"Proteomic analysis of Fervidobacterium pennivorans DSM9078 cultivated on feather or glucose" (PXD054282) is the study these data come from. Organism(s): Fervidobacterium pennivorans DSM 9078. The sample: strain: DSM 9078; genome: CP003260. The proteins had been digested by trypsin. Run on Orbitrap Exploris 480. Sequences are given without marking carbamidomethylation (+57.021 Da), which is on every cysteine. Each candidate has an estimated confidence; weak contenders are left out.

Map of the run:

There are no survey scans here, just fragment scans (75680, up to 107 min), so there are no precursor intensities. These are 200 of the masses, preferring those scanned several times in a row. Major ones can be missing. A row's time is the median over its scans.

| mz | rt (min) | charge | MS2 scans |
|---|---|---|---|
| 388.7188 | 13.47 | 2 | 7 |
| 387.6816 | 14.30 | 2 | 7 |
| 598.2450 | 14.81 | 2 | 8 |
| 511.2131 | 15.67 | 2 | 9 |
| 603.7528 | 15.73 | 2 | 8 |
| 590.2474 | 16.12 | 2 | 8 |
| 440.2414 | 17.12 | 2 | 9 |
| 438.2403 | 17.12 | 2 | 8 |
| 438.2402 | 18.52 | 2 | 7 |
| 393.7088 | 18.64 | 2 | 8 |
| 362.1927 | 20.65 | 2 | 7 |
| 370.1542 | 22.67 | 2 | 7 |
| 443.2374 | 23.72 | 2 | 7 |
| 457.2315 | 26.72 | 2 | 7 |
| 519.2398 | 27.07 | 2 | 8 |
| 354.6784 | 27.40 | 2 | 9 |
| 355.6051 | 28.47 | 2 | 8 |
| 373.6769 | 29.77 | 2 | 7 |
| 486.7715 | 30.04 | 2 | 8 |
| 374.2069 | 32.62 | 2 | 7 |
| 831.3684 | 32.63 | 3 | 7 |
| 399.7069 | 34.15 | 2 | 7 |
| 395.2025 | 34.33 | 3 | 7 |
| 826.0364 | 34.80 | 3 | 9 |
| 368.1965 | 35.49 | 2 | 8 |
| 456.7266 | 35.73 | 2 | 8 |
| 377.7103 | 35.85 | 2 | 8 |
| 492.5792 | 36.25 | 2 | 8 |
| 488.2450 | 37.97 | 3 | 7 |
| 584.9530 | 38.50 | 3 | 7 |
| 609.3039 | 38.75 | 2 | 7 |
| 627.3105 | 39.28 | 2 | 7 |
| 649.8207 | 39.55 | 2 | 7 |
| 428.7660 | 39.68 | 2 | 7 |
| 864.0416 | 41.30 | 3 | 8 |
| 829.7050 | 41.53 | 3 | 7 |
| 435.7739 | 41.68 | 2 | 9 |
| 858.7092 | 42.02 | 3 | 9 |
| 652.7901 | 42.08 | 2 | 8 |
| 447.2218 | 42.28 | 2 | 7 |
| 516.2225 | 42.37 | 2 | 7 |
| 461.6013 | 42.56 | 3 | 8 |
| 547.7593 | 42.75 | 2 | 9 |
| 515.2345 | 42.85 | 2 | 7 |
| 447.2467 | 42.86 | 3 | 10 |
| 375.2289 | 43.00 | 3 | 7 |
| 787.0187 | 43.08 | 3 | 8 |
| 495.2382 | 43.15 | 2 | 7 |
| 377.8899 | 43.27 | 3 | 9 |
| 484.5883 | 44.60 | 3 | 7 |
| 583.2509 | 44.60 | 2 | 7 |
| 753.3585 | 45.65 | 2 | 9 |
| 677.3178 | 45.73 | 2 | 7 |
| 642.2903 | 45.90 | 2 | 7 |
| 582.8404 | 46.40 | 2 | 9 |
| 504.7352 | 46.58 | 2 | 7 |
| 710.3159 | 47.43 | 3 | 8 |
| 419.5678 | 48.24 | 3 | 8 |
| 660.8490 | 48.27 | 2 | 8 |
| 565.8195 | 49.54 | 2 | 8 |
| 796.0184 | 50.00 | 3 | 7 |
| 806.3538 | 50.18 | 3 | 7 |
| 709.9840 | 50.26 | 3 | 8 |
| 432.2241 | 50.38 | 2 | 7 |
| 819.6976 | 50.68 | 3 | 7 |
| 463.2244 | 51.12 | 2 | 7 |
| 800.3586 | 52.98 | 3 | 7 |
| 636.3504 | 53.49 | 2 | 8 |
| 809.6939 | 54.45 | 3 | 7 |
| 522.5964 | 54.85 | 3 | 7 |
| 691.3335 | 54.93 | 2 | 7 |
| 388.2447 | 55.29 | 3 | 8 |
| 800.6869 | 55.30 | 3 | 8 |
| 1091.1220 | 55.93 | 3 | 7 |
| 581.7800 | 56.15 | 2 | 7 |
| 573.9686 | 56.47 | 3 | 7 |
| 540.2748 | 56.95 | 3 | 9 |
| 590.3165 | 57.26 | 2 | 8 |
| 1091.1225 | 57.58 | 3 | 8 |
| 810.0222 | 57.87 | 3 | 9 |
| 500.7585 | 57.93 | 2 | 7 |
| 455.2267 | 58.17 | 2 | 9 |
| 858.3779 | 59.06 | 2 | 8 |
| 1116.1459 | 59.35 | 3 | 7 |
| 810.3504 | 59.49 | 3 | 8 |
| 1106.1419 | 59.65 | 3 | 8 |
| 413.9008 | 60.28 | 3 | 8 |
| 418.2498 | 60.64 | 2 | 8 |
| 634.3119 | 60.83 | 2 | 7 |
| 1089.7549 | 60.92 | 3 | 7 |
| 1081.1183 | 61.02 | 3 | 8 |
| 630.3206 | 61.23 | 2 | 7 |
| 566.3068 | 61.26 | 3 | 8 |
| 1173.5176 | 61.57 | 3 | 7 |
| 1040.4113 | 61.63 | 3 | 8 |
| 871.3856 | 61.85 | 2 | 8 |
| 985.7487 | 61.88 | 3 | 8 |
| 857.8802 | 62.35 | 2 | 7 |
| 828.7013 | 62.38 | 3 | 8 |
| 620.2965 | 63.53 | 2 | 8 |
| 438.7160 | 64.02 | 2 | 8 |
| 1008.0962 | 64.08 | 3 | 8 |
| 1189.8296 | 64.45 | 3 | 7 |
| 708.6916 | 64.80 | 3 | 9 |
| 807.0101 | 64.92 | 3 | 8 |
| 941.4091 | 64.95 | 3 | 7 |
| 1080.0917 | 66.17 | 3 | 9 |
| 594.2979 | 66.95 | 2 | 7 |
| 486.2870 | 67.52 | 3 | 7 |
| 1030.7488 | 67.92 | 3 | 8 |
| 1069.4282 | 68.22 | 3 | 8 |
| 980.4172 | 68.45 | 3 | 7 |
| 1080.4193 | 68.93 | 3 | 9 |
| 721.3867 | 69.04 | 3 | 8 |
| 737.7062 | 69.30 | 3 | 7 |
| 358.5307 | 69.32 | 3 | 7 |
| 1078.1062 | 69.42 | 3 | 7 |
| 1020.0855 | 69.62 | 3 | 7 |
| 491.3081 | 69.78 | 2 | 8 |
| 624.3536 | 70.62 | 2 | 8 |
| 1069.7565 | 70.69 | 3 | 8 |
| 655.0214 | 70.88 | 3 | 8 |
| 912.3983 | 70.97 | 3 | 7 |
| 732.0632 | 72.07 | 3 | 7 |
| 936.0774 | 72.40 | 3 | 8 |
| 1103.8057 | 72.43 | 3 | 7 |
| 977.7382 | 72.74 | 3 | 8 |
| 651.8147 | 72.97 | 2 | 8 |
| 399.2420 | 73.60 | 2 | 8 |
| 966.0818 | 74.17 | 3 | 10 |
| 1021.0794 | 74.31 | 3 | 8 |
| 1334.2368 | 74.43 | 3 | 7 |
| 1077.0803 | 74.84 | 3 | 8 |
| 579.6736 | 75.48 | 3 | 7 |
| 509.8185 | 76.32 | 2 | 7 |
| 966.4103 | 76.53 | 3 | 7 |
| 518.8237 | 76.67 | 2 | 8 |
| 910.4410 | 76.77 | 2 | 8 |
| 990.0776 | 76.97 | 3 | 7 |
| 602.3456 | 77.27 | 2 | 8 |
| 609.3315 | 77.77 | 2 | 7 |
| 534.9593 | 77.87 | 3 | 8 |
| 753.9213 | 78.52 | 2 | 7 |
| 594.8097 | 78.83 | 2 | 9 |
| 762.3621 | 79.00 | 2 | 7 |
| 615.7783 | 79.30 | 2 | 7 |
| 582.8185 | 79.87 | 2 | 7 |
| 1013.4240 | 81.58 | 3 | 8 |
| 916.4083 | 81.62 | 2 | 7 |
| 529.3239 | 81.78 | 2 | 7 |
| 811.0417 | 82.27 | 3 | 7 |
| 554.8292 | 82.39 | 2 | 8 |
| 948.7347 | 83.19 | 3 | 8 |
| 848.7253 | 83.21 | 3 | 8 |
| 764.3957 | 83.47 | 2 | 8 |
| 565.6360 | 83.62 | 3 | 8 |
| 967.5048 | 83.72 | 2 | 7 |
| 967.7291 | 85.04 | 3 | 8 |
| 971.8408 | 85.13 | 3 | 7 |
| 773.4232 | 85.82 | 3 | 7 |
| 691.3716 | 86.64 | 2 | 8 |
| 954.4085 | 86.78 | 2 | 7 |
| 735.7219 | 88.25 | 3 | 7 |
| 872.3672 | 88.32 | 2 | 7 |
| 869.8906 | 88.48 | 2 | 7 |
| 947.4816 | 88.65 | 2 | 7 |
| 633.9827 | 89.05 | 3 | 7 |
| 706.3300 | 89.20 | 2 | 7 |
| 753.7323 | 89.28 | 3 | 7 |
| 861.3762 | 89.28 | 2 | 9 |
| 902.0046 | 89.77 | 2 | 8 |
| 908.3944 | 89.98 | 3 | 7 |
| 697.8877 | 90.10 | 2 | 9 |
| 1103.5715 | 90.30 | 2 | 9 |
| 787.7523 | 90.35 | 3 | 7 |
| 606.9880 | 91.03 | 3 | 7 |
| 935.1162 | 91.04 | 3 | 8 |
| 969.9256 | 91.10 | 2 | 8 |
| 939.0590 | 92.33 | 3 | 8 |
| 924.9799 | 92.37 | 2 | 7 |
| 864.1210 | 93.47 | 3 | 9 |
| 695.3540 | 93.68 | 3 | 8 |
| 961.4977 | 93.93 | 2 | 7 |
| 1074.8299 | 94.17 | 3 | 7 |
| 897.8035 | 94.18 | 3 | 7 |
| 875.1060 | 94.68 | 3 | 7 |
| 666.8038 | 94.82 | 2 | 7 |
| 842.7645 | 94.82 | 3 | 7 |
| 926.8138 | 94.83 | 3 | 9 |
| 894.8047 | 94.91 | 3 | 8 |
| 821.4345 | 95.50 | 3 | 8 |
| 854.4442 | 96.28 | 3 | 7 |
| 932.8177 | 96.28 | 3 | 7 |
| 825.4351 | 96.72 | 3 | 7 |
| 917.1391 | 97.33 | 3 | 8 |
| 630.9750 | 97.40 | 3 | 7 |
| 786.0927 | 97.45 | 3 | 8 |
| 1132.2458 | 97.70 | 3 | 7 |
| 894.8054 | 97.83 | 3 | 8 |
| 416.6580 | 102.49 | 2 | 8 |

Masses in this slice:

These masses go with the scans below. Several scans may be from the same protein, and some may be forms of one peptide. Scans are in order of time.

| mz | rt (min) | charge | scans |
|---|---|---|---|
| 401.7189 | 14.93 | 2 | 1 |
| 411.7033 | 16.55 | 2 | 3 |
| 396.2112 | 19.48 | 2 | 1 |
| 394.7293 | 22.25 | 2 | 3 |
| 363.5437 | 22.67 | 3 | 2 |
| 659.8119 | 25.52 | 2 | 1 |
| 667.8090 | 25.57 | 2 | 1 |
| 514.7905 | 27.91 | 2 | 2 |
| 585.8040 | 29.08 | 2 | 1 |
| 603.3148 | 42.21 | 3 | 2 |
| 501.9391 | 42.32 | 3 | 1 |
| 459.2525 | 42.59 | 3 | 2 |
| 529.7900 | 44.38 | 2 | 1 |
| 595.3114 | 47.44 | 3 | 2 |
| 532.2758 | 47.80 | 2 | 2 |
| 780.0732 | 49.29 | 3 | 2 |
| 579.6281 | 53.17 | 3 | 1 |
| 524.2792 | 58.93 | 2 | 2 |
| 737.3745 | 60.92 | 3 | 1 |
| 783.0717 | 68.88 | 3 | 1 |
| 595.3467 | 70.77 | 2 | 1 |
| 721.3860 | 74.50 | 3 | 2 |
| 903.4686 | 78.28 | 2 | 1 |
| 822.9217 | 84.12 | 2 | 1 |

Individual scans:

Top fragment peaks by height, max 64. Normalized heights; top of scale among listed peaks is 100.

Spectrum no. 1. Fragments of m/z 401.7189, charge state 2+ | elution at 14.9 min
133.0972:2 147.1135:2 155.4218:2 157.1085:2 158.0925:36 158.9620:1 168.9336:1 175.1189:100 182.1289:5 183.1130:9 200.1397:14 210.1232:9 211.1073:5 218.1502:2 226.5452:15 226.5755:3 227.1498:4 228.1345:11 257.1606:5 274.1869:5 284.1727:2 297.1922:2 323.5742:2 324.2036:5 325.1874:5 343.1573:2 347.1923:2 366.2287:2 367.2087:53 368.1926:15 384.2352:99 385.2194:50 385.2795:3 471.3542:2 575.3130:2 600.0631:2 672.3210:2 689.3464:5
Annotation: a2+ at 200.1397 | b2+ at 228.1345 | b2-H2O+ at 210.1232 | b2-NH3+ at 211.1073 | y6+ at 689.3464 | y3+ at 347.1923 | y1+ at 147.1135 | y2+ at 218.1502 | y6-NH3+ at 672.3210
Ranking:
* INEVEAK | 90%

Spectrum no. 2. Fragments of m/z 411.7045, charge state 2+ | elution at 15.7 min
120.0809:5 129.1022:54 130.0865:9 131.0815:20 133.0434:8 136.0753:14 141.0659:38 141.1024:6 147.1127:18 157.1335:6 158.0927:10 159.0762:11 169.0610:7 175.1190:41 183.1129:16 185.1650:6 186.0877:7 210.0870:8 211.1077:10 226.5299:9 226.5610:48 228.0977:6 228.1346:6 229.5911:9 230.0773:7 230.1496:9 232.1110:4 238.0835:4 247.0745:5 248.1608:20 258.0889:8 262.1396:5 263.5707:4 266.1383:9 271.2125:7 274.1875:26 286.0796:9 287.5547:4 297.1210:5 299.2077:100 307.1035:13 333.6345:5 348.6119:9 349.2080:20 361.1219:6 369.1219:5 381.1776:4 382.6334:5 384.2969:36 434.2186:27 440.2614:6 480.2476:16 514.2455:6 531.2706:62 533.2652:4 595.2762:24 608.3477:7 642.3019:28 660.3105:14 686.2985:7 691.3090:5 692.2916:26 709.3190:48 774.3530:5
Annotation: y1-H2O+ at 129.1022 | y6+ at 709.3190 | y6-NH3+ at 692.2916 | y5+ at 595.2762 | y2+ at 248.1608 | y3+ at 349.2080 | y1+ at 147.1127 | y4+ at 480.2476 | b2-NH3+ at 211.1077 | y1-NH3+ at 130.0865 | y2-H2O+ at 230.1496 | b2+ at 228.1346 | y6-H2O+ at 691.3090
Ranking:
* LNDMTTK | 99%

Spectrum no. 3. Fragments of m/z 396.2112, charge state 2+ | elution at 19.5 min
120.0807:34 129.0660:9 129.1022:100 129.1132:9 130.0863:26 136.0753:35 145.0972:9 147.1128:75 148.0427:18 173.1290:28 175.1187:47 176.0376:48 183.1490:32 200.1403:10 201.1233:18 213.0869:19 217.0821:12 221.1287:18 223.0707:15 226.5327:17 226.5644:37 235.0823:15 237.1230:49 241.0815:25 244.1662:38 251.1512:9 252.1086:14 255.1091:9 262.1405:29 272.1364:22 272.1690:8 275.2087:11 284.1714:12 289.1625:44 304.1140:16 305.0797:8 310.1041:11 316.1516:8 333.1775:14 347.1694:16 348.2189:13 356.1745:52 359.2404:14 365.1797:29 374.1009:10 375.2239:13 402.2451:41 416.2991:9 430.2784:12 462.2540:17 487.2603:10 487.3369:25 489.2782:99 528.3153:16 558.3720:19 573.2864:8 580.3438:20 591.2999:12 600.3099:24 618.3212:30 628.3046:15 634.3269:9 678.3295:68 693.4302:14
Annotation: y1-H2O+ at 129.1022 | y1+ at 147.1128 | y6+ at 678.3295 | y2+ at 262.1405 | a2+ at 173.1290 | y1-NH3+ at 130.0863 | b2+ at 201.1233 | y4+ at 462.2540 | y3+ at 375.2239 | y5+ at 591.2999 | y5-H2O+ at 573.2864
Ranking:
* ISESLDK | 99%

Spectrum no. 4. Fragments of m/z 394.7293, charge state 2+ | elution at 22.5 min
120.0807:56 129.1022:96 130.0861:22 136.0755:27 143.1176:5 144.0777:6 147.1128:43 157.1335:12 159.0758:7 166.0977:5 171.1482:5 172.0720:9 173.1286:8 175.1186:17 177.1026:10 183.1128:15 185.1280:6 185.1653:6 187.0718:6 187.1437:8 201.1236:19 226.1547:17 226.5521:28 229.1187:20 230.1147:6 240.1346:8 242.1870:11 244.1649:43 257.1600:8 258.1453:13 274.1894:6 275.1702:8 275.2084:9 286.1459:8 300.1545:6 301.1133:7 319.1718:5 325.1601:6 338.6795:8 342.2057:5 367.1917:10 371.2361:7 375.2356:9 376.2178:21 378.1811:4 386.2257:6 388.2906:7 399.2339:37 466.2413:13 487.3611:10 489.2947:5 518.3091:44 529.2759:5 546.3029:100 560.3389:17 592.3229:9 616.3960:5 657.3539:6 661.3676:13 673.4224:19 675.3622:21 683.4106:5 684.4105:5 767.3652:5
Annotation: y1-H2O+ at 129.1022 | y1+ at 147.1128 | y1-NH3+ at 130.0861 | y3+ at 376.2178 | y6+ at 675.3622 | b2+ at 229.1187 | a2+ at 201.1236 | y5+ at 560.3389 | y2-NH3+ at 258.1453 | y2+ at 275.1702 | y2-H2O+ at 257.1600 | b3+ at 300.1545 | y6-H2O+ at 657.3539 | y4+ at 489.2947
Ranking:
* LDALTQK | 99%

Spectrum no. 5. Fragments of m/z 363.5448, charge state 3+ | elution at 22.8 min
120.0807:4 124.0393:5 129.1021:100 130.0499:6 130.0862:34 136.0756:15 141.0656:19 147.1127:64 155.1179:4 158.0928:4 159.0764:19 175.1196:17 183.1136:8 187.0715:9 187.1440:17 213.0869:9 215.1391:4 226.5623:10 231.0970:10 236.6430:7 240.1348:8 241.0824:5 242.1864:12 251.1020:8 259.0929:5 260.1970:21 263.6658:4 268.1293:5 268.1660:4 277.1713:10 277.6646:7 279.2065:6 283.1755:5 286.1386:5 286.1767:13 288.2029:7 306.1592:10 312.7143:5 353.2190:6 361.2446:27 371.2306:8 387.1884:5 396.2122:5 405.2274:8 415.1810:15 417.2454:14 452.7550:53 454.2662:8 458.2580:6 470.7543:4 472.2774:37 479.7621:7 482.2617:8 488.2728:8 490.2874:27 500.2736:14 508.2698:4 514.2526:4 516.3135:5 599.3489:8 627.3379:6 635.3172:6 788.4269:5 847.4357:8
Annotation: y1-H2O+ at 129.1021 | y1+ at 147.1127 | y4-H2O+ at 472.2774 | y1-NH3+ at 130.0862 | y3+ at 361.2446 | y4+ at 490.2874 | y2+ at 260.1970 | b4+ at 500.2736 | y5-H2O++ at 286.1767 | b2+ at 242.1864 | y8++ at 488.2728 | y7+ at 847.4357 | b3+ at 371.2306 | b4-H2O+ at 482.2617 | y8-NH3++ at 479.7621 | y4-H2O++ at 236.6430 | b3-H2O+ at 353.2190 | internal-KEE at 387.1884
Ranking:
* LKEEVETLK | 99%

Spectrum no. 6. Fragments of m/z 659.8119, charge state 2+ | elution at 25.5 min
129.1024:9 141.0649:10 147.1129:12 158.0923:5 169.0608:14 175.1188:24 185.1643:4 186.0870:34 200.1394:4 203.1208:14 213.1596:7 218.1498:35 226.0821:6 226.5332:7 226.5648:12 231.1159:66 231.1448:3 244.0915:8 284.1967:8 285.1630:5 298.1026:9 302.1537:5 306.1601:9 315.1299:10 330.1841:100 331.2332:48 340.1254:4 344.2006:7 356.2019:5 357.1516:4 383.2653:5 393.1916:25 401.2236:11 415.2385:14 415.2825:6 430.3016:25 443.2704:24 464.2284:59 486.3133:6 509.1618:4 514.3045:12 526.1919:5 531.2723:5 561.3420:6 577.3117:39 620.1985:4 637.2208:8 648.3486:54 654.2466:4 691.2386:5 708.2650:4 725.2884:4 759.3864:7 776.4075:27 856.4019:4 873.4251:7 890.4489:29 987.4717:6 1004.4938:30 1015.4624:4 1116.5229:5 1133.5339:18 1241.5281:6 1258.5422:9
Annotation: y4+ at 464.2284 | y6+ at 648.3486 | y5+ at 577.3117 | b2+ at 186.0870 | y9+ at 1004.4938 | y8+ at 890.4489 | y7+ at 776.4075 | y3+ at 393.1916 | y1+ at 175.1188 | y10+ at 1133.5339 | b2-NH3+ at 169.0608 | b3+ at 315.1299 | b3-NH3+ at 298.1026 | y2+ at 306.1601 | internal-NE at 244.0915 | y7-NH3+ at 759.3864 | y8-NH3+ at 873.4251 | internal-NE-H2O at 226.0821 | y9-NH3+ at 987.4717 | b5-NH3+ at 526.1919 | a2+ at 158.0923 | b7-NH3+ at 725.2884 | b6-NH3+ at 654.2466 | internal-NNQ at 357.1516
Ranking:
* ANENNQAIASMR | 99%

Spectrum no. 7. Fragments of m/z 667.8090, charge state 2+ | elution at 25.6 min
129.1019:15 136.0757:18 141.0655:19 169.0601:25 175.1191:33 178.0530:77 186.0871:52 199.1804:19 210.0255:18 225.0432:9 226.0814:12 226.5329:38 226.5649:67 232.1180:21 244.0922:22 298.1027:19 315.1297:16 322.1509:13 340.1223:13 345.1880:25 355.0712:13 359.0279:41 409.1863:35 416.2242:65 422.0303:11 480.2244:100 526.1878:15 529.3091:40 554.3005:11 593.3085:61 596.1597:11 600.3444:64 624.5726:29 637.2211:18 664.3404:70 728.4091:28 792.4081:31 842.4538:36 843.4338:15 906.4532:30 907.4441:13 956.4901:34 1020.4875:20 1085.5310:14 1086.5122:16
Relative to scan 6, the neutral mass is about 15.99 Da heavier. The peaks in common include scan 6's b2+, b3+ and y1+. Shifted by that mass: that scan's y2+ to 322.1509, y3+ to 409.1863, y4+ to 480.2244, y5+ to 593.3085, y6+ to 664.3404.
Annotation: y4+ at 480.2244 | y6+ at 664.3404 | y4-CH4SO+ at 416.2242 | y6-CH4SO+ at 600.3444 | y5+ at 593.3085 | b2+ at 186.0871 | y5-CH4SO+ at 529.3091 | y8-CH4SO+ at 842.4538 | y3+ at 409.1863 | y9-CH4SO+ at 956.4901 | y1+ at 175.1191 | y7+ at 792.4081 | y8+ at 906.4532 | y7-CH4SO+ at 728.4091 | y3-CH4SO+ at 345.1880 | b2-NH3+ at 169.0601 | y9+ at 1020.4875 | b3-NH3+ at 298.1027 | b3+ at 315.1297 | b5-NH3+ at 526.1878 | y10-CH4SO+ at 1085.5310 | y2+ at 322.1509
Ranking:
* ANENNQAIASM(ox)R | 99%

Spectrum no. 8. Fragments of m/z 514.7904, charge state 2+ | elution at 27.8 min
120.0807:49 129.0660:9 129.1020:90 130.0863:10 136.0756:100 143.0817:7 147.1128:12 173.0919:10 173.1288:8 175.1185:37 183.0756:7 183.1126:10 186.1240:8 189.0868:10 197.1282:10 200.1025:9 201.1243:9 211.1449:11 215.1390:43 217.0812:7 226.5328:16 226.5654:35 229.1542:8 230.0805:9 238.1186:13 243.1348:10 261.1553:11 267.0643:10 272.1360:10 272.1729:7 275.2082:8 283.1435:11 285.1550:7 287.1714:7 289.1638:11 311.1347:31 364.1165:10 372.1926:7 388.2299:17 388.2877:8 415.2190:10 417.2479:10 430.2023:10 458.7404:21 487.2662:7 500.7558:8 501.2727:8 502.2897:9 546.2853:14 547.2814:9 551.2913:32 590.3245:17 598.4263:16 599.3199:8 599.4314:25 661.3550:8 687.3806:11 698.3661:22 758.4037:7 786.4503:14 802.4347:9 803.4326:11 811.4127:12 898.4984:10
Annotation: y1-H2O+ at 129.1020 | a2+ at 215.1390 | y7+ at 786.4503 | y1+ at 147.1128 | y6+ at 687.3806 | y2+ at 261.1553 | y1-NH3+ at 130.0863 | b2+ at 243.1348 | y5-NH3+ at 599.3199 | y3-NH3+ at 372.1926
Ranking:
* EIVANIQNK | 80%

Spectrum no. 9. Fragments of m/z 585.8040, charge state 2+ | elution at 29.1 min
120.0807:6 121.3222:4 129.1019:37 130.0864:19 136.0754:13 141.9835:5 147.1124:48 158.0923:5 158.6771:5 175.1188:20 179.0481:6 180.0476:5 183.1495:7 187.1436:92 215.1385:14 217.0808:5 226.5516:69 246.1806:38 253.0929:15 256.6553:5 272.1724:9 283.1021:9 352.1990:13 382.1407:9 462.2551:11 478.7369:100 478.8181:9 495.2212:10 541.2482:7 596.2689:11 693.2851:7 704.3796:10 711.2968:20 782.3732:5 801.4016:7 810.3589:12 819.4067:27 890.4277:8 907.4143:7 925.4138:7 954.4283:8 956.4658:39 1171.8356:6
Annotation: y8++ at 478.7369 | a2+ at 187.1436 | y1+ at 147.1124 | y8+ at 956.4658 | y2+ at 246.1806 | y1-H2O+ at 129.1019 | y7+ at 819.4067 | y1-NH3+ at 130.0864 | internal-HD at 253.0929 | b2+ at 215.1385 | b3+ at 352.1990 | y4+ at 462.2551 | b5+ at 596.2689 | y6+ at 704.3796 | internal-IHDE at 495.2212 | y7-H2O+ at 801.4016 | b8-H2O+ at 907.4143 | internal-SE at 217.0808
Ranking:
* TIHDELSEVK | 99%

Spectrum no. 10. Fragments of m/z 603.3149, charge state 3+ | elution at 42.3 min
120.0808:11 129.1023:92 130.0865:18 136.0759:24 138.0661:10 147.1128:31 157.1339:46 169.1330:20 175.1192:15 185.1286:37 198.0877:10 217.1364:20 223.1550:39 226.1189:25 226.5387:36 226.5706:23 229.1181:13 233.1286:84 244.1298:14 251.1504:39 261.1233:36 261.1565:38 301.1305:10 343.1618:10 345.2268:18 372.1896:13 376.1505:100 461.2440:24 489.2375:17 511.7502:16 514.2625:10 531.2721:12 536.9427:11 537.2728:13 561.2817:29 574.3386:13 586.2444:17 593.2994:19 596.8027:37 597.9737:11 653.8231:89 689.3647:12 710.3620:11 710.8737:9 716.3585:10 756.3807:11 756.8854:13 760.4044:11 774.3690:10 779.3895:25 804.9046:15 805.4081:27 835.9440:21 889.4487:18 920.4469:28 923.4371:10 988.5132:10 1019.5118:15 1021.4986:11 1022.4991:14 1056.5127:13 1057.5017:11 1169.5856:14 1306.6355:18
Annotation: y1-H2O+ at 129.1023 | b11++ at 653.8231 | a2+ at 223.1550 | b2+ at 251.1504 | y2+ at 261.1565 | b10++ at 596.8027 | y1+ at 147.1128 | b9++ at 561.2817 | y13++ at 779.3895 | y14++ at 835.9440 | y1-NH3+ at 130.0865 | b11+ at 1306.6355 | b8++ at 511.7502 | y2-NH3+ at 244.1298 | b8+ at 1022.4991 | y3-NH3+ at 372.1896 | b12++ at 710.3620
Ranking:
* HLDEEREIVANIQNK | 99%

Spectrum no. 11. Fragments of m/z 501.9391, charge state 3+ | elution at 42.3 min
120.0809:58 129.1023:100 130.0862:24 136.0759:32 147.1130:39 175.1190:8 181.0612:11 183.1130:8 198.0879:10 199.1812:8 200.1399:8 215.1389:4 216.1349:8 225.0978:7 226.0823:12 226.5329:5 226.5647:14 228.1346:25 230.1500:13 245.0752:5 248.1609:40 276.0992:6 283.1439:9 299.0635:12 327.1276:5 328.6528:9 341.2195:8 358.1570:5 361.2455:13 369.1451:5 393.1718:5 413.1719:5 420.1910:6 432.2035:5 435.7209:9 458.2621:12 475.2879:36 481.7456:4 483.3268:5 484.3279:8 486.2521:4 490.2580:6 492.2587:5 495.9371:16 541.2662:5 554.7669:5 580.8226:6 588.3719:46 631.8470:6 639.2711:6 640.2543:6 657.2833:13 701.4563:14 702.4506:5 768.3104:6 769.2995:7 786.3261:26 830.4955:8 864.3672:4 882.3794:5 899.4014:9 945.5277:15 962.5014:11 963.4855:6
Annotation: y1-H2O+ at 129.1023 | y5+ at 588.3719 | y2+ at 248.1609 | y1+ at 147.1130 | y4+ at 475.2879 | b7-NH3+ at 786.3261 | internal-LN at 228.1346 | y1-NH3+ at 130.0862 | prec-H2O+++ at 495.9371 | y8+ at 945.5277 | y6+ at 701.4563 | b6-NH3+ at 657.2833 | y3+ at 361.2455 | y2-H2O+ at 230.1500 | y4-NH3+ at 458.2621 | b2-NH3+ at 226.0823 | b6-H2O++ at 328.6528 | internal-LN-CO at 200.1399 | internal-SK at 216.1349 | internal-LLN at 341.2195 | y7+ at 830.4955 | b2-H2O+ at 225.0978 | internal-DE at 245.0752 | b7-H2O++ at 393.1718 | b3-NH3+ at 327.1276 | internal-LT at 215.1389
Ranking:
* QNTSKDELLNLTK | 99%

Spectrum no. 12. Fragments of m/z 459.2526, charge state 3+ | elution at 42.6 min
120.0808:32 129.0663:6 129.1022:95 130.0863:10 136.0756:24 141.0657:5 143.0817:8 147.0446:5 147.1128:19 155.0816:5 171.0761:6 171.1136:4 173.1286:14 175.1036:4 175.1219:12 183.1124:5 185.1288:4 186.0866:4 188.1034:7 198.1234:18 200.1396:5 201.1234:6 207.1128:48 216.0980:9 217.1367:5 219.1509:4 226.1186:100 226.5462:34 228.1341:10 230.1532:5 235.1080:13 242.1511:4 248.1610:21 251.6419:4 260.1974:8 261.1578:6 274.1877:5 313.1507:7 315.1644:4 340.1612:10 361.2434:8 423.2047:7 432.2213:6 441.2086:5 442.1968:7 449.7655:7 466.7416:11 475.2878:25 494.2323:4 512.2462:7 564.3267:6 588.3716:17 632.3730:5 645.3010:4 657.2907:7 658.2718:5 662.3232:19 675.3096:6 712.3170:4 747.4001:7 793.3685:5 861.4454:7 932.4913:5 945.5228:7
Compared with scan 11, this peptide measures about 128.06 Da lighter. The peaks in common include scan 11's y1+, y2+, y3+, y4+, y5+ and y8+.
Annotation: y1-H2O+ at 129.1022 | b4-H2O++ at 207.1128 | y4+ at 475.2878 | y2+ at 248.1610 | y1+ at 147.1128 | y5+ at 588.3716 | y1-NH3+ at 130.0863 | b2+ at 216.0980 | y3+ at 361.2434 | y8+ at 945.5228 | a2+ at 188.1034 | b6-H2O+ at 657.2907 | b6-NH3+ at 658.2718 | y2-H2O+ at 230.1532
Ranking:
* NTSKDELLNLTK | 99%

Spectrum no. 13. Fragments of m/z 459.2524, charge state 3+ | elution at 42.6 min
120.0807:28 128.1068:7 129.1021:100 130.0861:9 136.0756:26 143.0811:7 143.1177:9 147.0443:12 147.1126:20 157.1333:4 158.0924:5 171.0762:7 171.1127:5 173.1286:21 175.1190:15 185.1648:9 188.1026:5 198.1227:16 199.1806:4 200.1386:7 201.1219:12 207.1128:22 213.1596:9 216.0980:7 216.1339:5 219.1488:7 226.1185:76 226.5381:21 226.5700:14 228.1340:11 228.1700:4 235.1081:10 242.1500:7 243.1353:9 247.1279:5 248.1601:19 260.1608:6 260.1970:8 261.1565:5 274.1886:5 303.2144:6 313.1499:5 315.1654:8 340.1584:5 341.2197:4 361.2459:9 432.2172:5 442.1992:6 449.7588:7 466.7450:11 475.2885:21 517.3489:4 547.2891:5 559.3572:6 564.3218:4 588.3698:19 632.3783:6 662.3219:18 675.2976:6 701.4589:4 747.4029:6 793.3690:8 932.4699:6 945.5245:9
The same precursor as scan 12 and at about the same time. The peaks in common include scan 12's b2+, y1+, y2+, y3+, y4+, y5+ and y8+.
Annotation: y1-H2O+ at 129.1021 | b4-H2O++ at 207.1128 | y4+ at 475.2885 | y1+ at 147.1126 | y2+ at 248.1601 | y5+ at 588.3698 | y1-NH3+ at 130.0861 | y8+ at 945.5245 | y3+ at 361.2459 | b2+ at 216.0980 | b6+ at 675.2976 | a2+ at 188.1026 | y6+ at 701.4589
Ranking:
* NTSKDELLNLTK | 99%

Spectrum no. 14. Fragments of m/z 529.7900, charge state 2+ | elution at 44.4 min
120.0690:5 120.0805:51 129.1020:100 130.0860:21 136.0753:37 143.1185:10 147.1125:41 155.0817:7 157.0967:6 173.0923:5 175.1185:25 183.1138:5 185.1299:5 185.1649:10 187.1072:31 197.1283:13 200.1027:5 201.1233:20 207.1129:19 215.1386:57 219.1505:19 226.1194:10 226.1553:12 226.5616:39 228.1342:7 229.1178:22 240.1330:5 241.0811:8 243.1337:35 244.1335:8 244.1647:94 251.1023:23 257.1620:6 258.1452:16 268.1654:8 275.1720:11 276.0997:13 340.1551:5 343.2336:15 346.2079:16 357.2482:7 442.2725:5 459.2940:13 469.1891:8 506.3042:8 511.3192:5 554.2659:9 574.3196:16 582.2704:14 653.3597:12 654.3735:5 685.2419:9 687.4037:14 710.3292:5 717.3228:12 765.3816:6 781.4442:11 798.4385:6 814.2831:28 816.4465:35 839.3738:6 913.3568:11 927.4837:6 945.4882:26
Annotation: y1-H2O+ at 129.1020 | a2+ at 215.1386 | y1+ at 147.1125 | b2+ at 243.1337 | y7+ at 816.4465 | y8+ at 945.4882 | y1-NH3+ at 130.0860 | y3+ at 346.2079 | y2-NH3+ at 258.1452 | y5+ at 574.3196 | y6+ at 687.4037 | y4+ at 459.2940 | y2+ at 275.1720 | y8-H2O+ at 927.4837 | y2-H2O+ at 257.1620 | y7-H2O+ at 798.4385
Ranking:
* IEEIDLAQK | 99%

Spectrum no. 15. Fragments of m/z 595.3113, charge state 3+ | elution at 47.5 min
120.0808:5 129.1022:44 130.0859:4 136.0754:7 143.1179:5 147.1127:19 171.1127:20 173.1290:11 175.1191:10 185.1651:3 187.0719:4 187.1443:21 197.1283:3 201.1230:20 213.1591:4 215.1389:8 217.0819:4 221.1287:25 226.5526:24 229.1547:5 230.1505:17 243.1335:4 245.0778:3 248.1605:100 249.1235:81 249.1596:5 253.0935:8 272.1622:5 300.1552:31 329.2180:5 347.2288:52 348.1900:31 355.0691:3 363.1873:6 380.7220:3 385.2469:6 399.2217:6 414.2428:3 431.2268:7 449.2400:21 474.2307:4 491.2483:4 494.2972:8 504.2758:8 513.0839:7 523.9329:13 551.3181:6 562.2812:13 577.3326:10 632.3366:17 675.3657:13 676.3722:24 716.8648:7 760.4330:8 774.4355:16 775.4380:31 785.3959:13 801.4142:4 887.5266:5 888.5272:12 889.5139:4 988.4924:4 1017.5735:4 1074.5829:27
Compared with scan 9, the neutral mass is about 613.32 Da heavier. Recurring here: scan 9's b2+. Moved by the same mass, divided by the ion's charge: scan 9's y1+ to 760.4330 (y6+ here), y8++ to 785.3959 (y13++ here).
Annotation: a2+ at 187.1443 | y5+ at 632.3366 | y13+++ at 523.9329 | y13++ at 785.3959 | y1+ at 175.1191 | y6+ at 760.4330 | y4+ at 504.2758 | b2+ at 215.1389 | y12++ at 716.8648 | b2-H2O+ at 197.1283 | y6++ at 380.7220
Ranking:
* TIHDELSEVKQTVER | 90%
Probably mixed in: IGEIVIAQSEK/2 at m/z 593.84, with y1+ at 147.1127 | b2+ at 171.1127 | b3+ at 300.1552 | y3+ at 363.1873 | y4+ at 491.2483 | y5+ at 562.2812 | y6+ at 675.3657 | y7+ at 774.4355

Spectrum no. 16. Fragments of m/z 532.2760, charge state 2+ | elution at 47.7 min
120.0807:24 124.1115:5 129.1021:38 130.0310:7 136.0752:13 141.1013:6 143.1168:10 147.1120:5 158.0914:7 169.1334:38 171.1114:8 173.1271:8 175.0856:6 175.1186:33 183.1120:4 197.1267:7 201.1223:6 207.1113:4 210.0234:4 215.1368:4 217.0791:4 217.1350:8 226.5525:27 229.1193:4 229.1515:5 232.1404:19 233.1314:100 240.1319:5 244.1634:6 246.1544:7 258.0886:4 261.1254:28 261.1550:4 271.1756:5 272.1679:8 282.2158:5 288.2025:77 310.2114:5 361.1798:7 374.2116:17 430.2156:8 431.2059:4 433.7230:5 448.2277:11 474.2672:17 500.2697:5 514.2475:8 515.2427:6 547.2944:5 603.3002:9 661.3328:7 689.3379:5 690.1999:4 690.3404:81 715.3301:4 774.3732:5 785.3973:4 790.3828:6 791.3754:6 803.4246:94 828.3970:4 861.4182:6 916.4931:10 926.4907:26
Annotation: a2+ at 233.1314 | y7+ at 803.4246 | y6+ at 690.3404 | y1+ at 175.1186 | b2+ at 261.1254 | y2+ at 232.1404 | b3+ at 374.2116 | y4+ at 474.2672 | y8+ at 916.4931 | y5+ at 603.3002 | internal-IS-CO at 173.1271 | y3+ at 361.1798 | y1-NH3+ at 158.0914 | b2-CH4SO+ at 197.1267 | internal-IS at 201.1223 | b3-CH4SO+ at 310.2114 | internal-IS-H2O at 183.1120 | y4-NH3++ at 229.1193
Ranking:
* M(ox)IISELEGR | 99%

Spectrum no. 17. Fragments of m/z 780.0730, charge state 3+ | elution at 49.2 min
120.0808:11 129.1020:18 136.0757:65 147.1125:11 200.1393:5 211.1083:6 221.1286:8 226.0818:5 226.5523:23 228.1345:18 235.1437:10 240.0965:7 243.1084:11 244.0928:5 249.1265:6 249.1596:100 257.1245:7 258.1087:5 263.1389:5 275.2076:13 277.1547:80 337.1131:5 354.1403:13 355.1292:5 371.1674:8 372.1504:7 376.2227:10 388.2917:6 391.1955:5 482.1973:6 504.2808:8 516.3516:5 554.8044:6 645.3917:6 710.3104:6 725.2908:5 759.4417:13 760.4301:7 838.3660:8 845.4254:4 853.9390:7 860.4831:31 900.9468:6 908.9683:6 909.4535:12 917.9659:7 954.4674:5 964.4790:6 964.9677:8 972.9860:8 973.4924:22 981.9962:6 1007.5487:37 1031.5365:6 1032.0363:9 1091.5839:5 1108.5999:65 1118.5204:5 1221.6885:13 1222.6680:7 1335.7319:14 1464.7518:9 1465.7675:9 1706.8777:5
Annotation: a2+ at 249.1596 | b2+ at 277.1547 | Imm-Y at 136.0757 | y9+ at 1108.5999 | y8+ at 1007.5487 | y7+ at 860.4831 | y16-NH3++ at 973.4924 | internal-VQ at 228.1345 | y1-H2O+ at 129.1020 | y11+ at 1335.7319 | y10+ at 1221.6885 | y6+ at 759.4417 | y2+ at 275.2076 | internal-NQE-H2O at 354.1403 | y15-NH3++ at 909.4535 | Imm-F at 120.0808 | y1+ at 147.1125 | internal-QN at 243.1084 | internal-YV-CO at 235.1437 | b3+ at 376.2227 | y17++ isotope at 1032.0363 | internal-QQN at 371.1674 | b4+ at 504.2808 | y16-H2O++ at 972.9860 | y14++ at 853.9390 | internal-QE-H2O at 240.0965 | internal-QQ at 257.1245 | internal-NQE at 372.1504 | y15++ at 917.9659 | y5+ at 645.3917 | y17++ at 1031.5365 | y9++ at 554.8044 | y15-H2O++ at 908.9683 | y16++ at 981.9962 | y3+ at 388.2917 | internal-YV at 263.1389 | internal-QE at 258.1087 | y9-NH3+ at 1091.5839 | internal-VQ-CO at 200.1393 | y4+ at 516.3516 | y14+ at 1706.8777 | internal-YVQ at 391.1955 | internal-EN at 244.0928 | internal-EN-H2O at 226.0818 | y14-NH3++ at 845.4254
Ranking:
* IYVQQNQENITFTNEQIKK | 99%

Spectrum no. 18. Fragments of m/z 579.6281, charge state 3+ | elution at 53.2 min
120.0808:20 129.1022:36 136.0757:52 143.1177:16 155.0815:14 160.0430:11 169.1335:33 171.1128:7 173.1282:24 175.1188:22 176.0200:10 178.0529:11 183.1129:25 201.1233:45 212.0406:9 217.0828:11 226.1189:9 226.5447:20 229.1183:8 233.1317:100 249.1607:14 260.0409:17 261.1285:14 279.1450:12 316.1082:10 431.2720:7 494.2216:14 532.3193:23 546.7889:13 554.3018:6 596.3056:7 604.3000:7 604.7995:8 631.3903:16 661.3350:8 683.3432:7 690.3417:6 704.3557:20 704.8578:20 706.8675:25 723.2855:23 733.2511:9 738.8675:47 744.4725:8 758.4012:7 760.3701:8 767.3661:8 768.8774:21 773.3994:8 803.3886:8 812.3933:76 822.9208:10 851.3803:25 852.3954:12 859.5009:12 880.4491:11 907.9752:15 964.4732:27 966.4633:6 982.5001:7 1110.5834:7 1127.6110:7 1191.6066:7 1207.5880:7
Annotation: y14++ at 812.3933 | b2+ at 201.1233 | y8+ at 964.4732 | b2-H2O+ at 183.1129 | y7+ at 851.3803 | a2+ at 173.1282 | y6+ at 723.2855 | y1+ at 175.1188 | y13++ at 768.8774 | y12++ isotope at 704.8578 | y12++ at 704.3557 | y4+ at 494.2216 | y9++ at 546.7889 | y14-H2O++ at 803.3886 | y13-NH3++ at 760.3701 | y10++ isotope at 604.7995 | b7+ at 773.3994 | y10++ at 604.3000 | y10+ at 1207.5880
Ranking:
* ISESLDKLKNDMMGR | 99%
Probably mixed in: M(ox)IPGMGGAM(ox)DLVTGAKR/3 at m/z 579.62, with b2+ at 261.1285 | y4+ at 431.2720 | y5+ at 532.3193 | y6+ at 631.3903 | y7+ at 744.4725 | y8+ at 859.5009 | y12+ at 1191.6066

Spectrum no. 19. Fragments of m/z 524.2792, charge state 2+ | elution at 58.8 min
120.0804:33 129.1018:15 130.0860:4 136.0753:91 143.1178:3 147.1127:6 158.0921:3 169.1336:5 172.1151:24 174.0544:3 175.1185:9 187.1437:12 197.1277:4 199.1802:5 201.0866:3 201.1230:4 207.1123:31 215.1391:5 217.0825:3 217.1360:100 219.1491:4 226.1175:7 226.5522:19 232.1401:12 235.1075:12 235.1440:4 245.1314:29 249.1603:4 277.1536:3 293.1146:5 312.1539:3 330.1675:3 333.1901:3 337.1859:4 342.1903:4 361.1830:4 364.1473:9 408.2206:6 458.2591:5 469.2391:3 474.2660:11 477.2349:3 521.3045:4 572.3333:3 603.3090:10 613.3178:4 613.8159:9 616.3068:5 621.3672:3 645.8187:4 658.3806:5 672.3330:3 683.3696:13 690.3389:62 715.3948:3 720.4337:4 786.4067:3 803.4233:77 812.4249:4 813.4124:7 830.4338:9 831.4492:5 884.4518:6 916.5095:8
Against scan 16, the neutral mass is about 15.99 Da lighter. The peaks in common include scan 16's y1+, y2+, y3+, y4+, y5+, y6+, y7+ and y8+. Shifted by that mass: that scan's b2+ to 245.1314.
Annotation: a2+ at 217.1360 | y7+ at 803.4233 | y6+ at 690.3389 | b2+ at 245.1314 | y2+ at 232.1401 | y4+ at 474.2660 | y5+ at 603.3090 | y1+ at 175.1185 | y8+ at 916.5095 | internal-IS at 201.1230 | y3+ at 361.1830 | y1-NH3+ at 158.0921 | internal-SE at 217.0825 | internal-ISE at 330.1675 | internal-ISE-H2O at 312.1539 | y6-H2O+ at 672.3330
Ranking:
* MIISELEGR | 99%

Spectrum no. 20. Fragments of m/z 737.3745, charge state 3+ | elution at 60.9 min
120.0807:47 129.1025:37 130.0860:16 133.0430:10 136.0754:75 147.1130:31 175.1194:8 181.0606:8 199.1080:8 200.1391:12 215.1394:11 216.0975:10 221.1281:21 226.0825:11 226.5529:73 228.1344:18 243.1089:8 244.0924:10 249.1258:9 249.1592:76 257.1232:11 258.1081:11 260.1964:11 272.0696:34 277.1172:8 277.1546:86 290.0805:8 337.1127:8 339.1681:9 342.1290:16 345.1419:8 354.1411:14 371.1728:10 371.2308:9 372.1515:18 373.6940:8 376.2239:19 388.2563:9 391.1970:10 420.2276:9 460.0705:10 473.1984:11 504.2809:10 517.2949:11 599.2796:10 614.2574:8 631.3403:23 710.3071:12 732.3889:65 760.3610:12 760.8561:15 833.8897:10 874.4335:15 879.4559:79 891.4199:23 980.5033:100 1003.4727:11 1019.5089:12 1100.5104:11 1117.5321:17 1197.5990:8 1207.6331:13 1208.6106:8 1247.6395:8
Compared with scan 17, the neutral mass is about 128.10 Da lighter. Recurring here: scan 17's b2+, b3+, b4+ and y1+. Moved by the same mass: that scan's y3+ to 260.1964 (y2+ here), y4+ to 388.2563 (y3+ here), y5+ to 517.2949 (y4+ here), y6+ to 631.3403 (y5+ here), y7+ to 732.3889 (y6+ here).
Annotation: y8+ at 980.5033 | b2+ at 277.1546 | y7+ at 879.4559 | a2+ at 249.1592 | Imm-Y at 136.0754 | y6+ at 732.3889 | Imm-F at 120.0807 | y1-H2O+ at 129.1025 | y1+ at 147.1130 | y5+ at 631.3403 | b3+ at 376.2239 | internal-VQ at 228.1344 | internal-NQE at 372.1515 | b9+ at 1117.5321 | y1-NH3+ at 130.0860 | b7+ at 874.4335 | internal-NQE-H2O at 354.1411 | y10+ at 1207.6331 | internal-VQ-CO at 200.1391 | y4+ at 517.2949 | internal-IT at 215.1394 | b9-NH3+ at 1100.5104 | internal-EN-H2O at 226.0825 | internal-QE at 258.1081 | internal-QQ at 257.1232 | internal-TNEQ at 473.1984 | b8+ at 1003.4727 | y2+ at 260.1964 | b4+ at 504.2809 | internal-YVQ at 391.1970 | internal-TN at 216.0975 | internal-EN at 244.0924 | y3+ at 388.2563 | y3-NH3+ at 371.2308 | internal-QN at 243.1089 | internal-TNE at 345.1419
Ranking:
* IYVQQNQENITFTNEQIK | 99%

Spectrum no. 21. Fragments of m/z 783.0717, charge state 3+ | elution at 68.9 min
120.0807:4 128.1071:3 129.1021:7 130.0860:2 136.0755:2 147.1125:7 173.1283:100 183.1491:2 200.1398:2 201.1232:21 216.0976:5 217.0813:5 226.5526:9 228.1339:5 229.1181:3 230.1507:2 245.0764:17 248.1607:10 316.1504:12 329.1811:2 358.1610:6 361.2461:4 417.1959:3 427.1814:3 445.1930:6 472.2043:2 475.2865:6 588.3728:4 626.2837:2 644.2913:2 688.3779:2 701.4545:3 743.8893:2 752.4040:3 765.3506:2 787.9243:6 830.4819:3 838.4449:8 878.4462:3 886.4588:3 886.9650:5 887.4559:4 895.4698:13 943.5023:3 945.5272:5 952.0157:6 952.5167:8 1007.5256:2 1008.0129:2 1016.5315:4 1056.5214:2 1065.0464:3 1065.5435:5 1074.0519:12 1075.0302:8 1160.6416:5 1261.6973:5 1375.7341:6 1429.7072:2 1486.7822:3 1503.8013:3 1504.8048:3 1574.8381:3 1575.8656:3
Compared with scan 11, this peptide measures about 843.40 Da heavier. Shared peaks include scan 11's y1+, y2+, y3+, y4+, y5+, y6+ and y8+.
Annotation: a2+ at 173.1283 | b2+ at 201.1232 | internal-DE at 245.0764 | y16++ at 895.4698 | b3+ at 316.1504 | y19++ at 1074.0519 | y2+ at 248.1607 | y15++ at 838.4449 | y17++ isotope at 952.5167 | y1-H2O+ at 129.1021 | y1+ at 147.1125 | y4+ at 475.2865 | internal-IDE at 358.1610 | y12+ at 1375.7341 | b4+ at 445.1930 | y17++ at 952.0157 | y14++ at 787.9243 | y19-NH3++ at 1065.5435 | internal-NT at 216.0976 | internal-DE-CO at 217.0813 | y10+ at 1160.6416 | y11+ at 1261.6973 | y8+ at 945.5272 | internal-LN at 228.1339 | y16-NH3++ at 886.9650 | y5+ at 588.3728 | y3+ at 361.2461 | y18++ at 1016.5315 | y13+ isotope at 1504.8048 | y17-NH3++ at 943.5023 | y16-H2O++ at 886.4588 | y19-H2O++ at 1065.0464 | y13++ at 752.4040 | y13-NH3+ at 1486.7822 | a4+ at 417.1959 | b4-H2O+ at 427.1814 | y14+ at 1574.8381 | y13+ at 1503.8013 | y6+ at 701.4545 | internal-ID at 229.1181 | y12++ at 688.3779 | y2-H2O+ at 230.1507 | y1-NH3+ at 130.0860 | y18-H2O++ at 1007.5256 | internal-DELN at 472.2043 | internal-LNT at 329.1811 | y18-NH3++ at 1008.0129 | internal-LN-CO at 200.1398 | y13-NH3++ at 743.8893
Ranking:
* SIDELNTAQNTSKDELLNLTK | 99%

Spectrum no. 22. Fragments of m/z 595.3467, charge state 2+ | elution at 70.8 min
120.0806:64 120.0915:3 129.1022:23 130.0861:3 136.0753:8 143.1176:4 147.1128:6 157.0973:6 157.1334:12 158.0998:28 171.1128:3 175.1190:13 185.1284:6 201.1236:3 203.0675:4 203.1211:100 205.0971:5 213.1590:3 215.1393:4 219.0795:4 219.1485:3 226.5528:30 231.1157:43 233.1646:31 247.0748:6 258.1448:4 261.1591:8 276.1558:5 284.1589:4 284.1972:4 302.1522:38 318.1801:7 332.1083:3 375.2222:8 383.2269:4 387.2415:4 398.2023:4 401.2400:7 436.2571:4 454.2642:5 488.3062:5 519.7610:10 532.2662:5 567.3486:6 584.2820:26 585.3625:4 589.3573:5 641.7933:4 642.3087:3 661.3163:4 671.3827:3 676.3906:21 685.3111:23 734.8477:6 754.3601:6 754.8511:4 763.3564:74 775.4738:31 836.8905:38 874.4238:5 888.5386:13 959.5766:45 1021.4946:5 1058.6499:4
Annotation: a2+ at 203.1211 | y9+ at 959.5766 | b2+ at 231.1157 | b3+ at 302.1522 | y1-H2O+ at 129.1022 | y6+ at 676.3906 | y8+ at 888.5386 | y3+ at 375.2222 | internal-IVST at 401.2400 | y1+ at 147.1128 | y2+ at 276.1558 | y4+ at 488.3062 | y5+ at 589.3573 | y2-H2O+ at 258.1448 | internal-VAI at 284.1972 | y10+ at 1058.6499 | y8-NH3++ at 436.2571 | y1-NH3+ at 130.0861
Ranking:
* MVAIVSTLVEK | 99%

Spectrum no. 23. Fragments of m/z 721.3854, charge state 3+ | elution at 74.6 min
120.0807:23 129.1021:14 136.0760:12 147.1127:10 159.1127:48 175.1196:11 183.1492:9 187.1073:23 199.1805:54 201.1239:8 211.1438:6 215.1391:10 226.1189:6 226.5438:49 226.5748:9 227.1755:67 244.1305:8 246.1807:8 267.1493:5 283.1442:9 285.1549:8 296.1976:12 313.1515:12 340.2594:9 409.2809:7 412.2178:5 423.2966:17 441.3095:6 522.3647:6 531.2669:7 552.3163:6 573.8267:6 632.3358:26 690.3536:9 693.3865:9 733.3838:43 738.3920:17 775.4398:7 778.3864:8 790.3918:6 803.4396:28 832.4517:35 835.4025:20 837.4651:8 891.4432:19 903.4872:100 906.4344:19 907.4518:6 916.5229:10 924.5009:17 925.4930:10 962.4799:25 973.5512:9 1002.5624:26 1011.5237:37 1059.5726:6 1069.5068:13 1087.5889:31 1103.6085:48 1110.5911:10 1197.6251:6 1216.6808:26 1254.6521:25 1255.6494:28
Annotation: b10+ at 1087.5889 | b7+ at 803.4396 | y9+ at 962.4799 | Imm-F at 120.0807 | y8+ at 891.4432 | y1-H2O+ at 129.1021 | y1+ at 147.1127 | b8+ at 916.5229 | b6+ at 690.3536 | b9+ at 973.5512 | y2+ at 246.1807 | b2+ at 201.1239 | y7+ at 790.3918
Ranking:
* ISRFEGLIGNIATNDTVDVK | 99%
Probably mixed in: LIITVAVTGAEVTR/2 at m/z 721.93, with y1+ at 175.1196 | b2+ at 227.1755 | b3+ at 340.2594 | b4+ at 441.3095 | y6+ at 632.3358 | y7+ at 733.3838 | y8+ at 832.4517 | y9+ at 903.4872 | y10+ at 1002.5624 | y11+ at 1103.6085 | y12+ at 1216.6808

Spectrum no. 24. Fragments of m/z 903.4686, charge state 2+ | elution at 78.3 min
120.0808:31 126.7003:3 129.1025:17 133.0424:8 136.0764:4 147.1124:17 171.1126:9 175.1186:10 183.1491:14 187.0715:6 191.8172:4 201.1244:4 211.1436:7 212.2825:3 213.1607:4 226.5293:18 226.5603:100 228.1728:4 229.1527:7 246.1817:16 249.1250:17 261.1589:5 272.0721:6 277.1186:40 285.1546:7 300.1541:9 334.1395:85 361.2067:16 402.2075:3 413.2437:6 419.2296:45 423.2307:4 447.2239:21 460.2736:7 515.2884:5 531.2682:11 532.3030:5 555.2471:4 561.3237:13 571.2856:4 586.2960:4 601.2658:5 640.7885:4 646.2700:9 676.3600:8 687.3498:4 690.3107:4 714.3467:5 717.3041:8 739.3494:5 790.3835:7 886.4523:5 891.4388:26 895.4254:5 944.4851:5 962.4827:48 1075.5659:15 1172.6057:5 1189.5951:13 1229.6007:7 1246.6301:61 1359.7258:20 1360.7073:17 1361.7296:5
Against scan 23, this peptide measures about 356.21 Da lighter. Shared peaks include that scan's y1+, y2+, y7+, y8+ and y9+. Moved by the same mass: that scan's b6+ to 334.1395 (b3+ here), b7+ to 447.2239 (b4+ here).
Annotation: b3+ at 334.1395 | y12+ at 1246.6301 | y9+ at 962.4827 | a4+ at 419.2296 | b2+ at 277.1186 | Imm-F at 120.0808 | y8+ at 891.4388 | b4+ at 447.2239 | y13+ at 1359.7258 | y1-H2O+ at 129.1025 | a2+ at 249.1250 | y1+ at 147.1124 | y2+ at 246.1817 | y3+ at 361.2067 | y10+ at 1075.5659 | y11+ at 1189.5951 | y5+ at 561.3237 | internal-EGL at 300.1541 | internal-GL at 171.1126 | y6+ at 676.3600 | y7+ at 790.3835 | y12-NH3+ at 1229.6007 | y4+ at 460.2736 | y2-NH3+ at 229.1527 | internal-IGN at 285.1546 | internal-EG at 187.0715 | b7-NH3+ at 714.3467 | y9-H2O+ at 944.4851 | internal-TV at 201.1244 | y2-H2O+ at 228.1728 | y11-H2O++ at 586.2960
Ranking:
* FEGLIGNIATNDTVDVK | 99%

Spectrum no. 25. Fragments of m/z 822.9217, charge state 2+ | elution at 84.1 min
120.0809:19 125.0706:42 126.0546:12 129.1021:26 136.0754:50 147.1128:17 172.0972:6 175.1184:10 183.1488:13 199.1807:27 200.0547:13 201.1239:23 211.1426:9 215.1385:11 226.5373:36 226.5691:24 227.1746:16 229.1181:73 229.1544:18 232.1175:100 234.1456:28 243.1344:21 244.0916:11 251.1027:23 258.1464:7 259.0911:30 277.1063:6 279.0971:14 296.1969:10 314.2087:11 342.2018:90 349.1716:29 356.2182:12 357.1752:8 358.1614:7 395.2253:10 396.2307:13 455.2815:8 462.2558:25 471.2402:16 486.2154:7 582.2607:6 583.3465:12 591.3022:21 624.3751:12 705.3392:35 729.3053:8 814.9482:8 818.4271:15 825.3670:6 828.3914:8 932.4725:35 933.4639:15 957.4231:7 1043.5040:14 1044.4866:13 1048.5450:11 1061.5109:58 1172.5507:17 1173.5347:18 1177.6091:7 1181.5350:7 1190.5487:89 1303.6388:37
Annotation: b3+ at 342.2018 | y10+ at 1190.5487 | b2+ at 229.1181 | y9+ at 1061.5109 | y11+ at 1303.6388 | y8+ at 932.4725 | y6+ at 705.3392 | internal-EE at 259.0911 | y3+ at 349.1716 | y2+ at 234.1456 | internal-LL-CO at 199.1807 | y1-H2O+ at 129.1021 | y4+ at 462.2558 | a2+ at 201.1239 | internal-LE at 243.1344 | y5+ at 591.3022 | y10-NH3+ at 1173.5347 | y1+ at 147.1128 | y10-H2O+ at 1172.5507 | internal-LL at 227.1746 | y7+ at 818.4271 | y9-H2O+ at 1043.5040 | y9-NH3+ at 1044.4866 | internal-LLE at 356.2182 | internal-EN at 244.0916 | internal-LE-CO at 215.1385 | a3+ at 314.2087 | internal-ENL at 357.1752 | b4+ at 455.2815 | internal-ELD at 358.1614
Ranking:
* LDLLEENLNELDSK | 99%

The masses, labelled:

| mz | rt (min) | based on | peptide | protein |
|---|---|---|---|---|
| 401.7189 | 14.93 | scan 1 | INEVEAK | S-layer protein (H9UC23) |
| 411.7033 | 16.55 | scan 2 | LNDMTTK | S-layer protein (H9UC23) |
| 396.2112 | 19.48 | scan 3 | ISESLDK | S-layer protein (H9UC23) |
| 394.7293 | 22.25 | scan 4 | LDALTQK | S-layer protein (H9UC23) |
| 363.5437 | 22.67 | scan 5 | LKEEVETLK | S-layer protein (H9UC23) |
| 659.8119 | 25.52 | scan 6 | ANENNQAIASMR | S-layer protein (H9UC23) |
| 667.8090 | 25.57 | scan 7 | ANENNQAIASM(ox)R | S-layer protein (H9UC23) |
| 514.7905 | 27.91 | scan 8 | EIVANIQNK (uncertain) | S-layer protein (H9UC23), if the peptide is right |
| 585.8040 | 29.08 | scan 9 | TIHDELSEVK | S-layer protein (H9UC23) |
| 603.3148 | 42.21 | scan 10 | HLDEEREIVANIQNK | S-layer protein (H9UC23) |
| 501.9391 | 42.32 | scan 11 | QNTSKDELLNLTK | S-layer protein (H9UC23) |
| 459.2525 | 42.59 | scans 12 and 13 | NTSKDELLNLTK | S-layer protein (H9UC23) |
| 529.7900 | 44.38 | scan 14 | IEEIDLAQK | S-layer protein (H9UC23) |
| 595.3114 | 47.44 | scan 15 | TIHDELSEVKQTVER | S-layer protein (H9UC23) |
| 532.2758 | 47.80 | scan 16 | M(ox)IISELEGR | S-layer protein (H9UC23) |
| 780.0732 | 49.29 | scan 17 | IYVQQNQENITFTNEQIKK | S-layer protein (H9UC23) |
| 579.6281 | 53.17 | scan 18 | ISESLDKLKNDMMGR | S-layer protein (H9UC23) |
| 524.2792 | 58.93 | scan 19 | MIISELEGR | S-layer protein (H9UC23) |
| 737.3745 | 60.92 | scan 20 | IYVQQNQENITFTNEQIK | S-layer protein (H9UC23) |
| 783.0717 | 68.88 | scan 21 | SIDELNTAQNTSKDELLNLTK | S-layer protein (H9UC23) |
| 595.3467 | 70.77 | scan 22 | MVAIVSTLVEK | S-layer protein (H9UC23) |
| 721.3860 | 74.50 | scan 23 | ISRFEGLIGNIATNDTVDVK | S-layer protein (H9UC23) |
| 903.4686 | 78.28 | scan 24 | FEGLIGNIATNDTVDVK | S-layer protein (H9UC23) |
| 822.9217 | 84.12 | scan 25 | LDLLEENLNELDSK | S-layer protein (H9UC23) |

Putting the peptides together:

- Scans 1, 2, 3, 4, 5, 6, 7, 9, 10, 11, 12, 13, 14, 15, 16, 17, 18, 19, 20, 21, 22, 23, 24 and 25: 21 peptides of S-layer protein (Ferpe_0956, H9UC23). These scans cover residues 675-702, 721-731, 739-752, 759-794, 802-850, 855-878 and 886-913 of its 970 residues. Scan 8 may belong here too.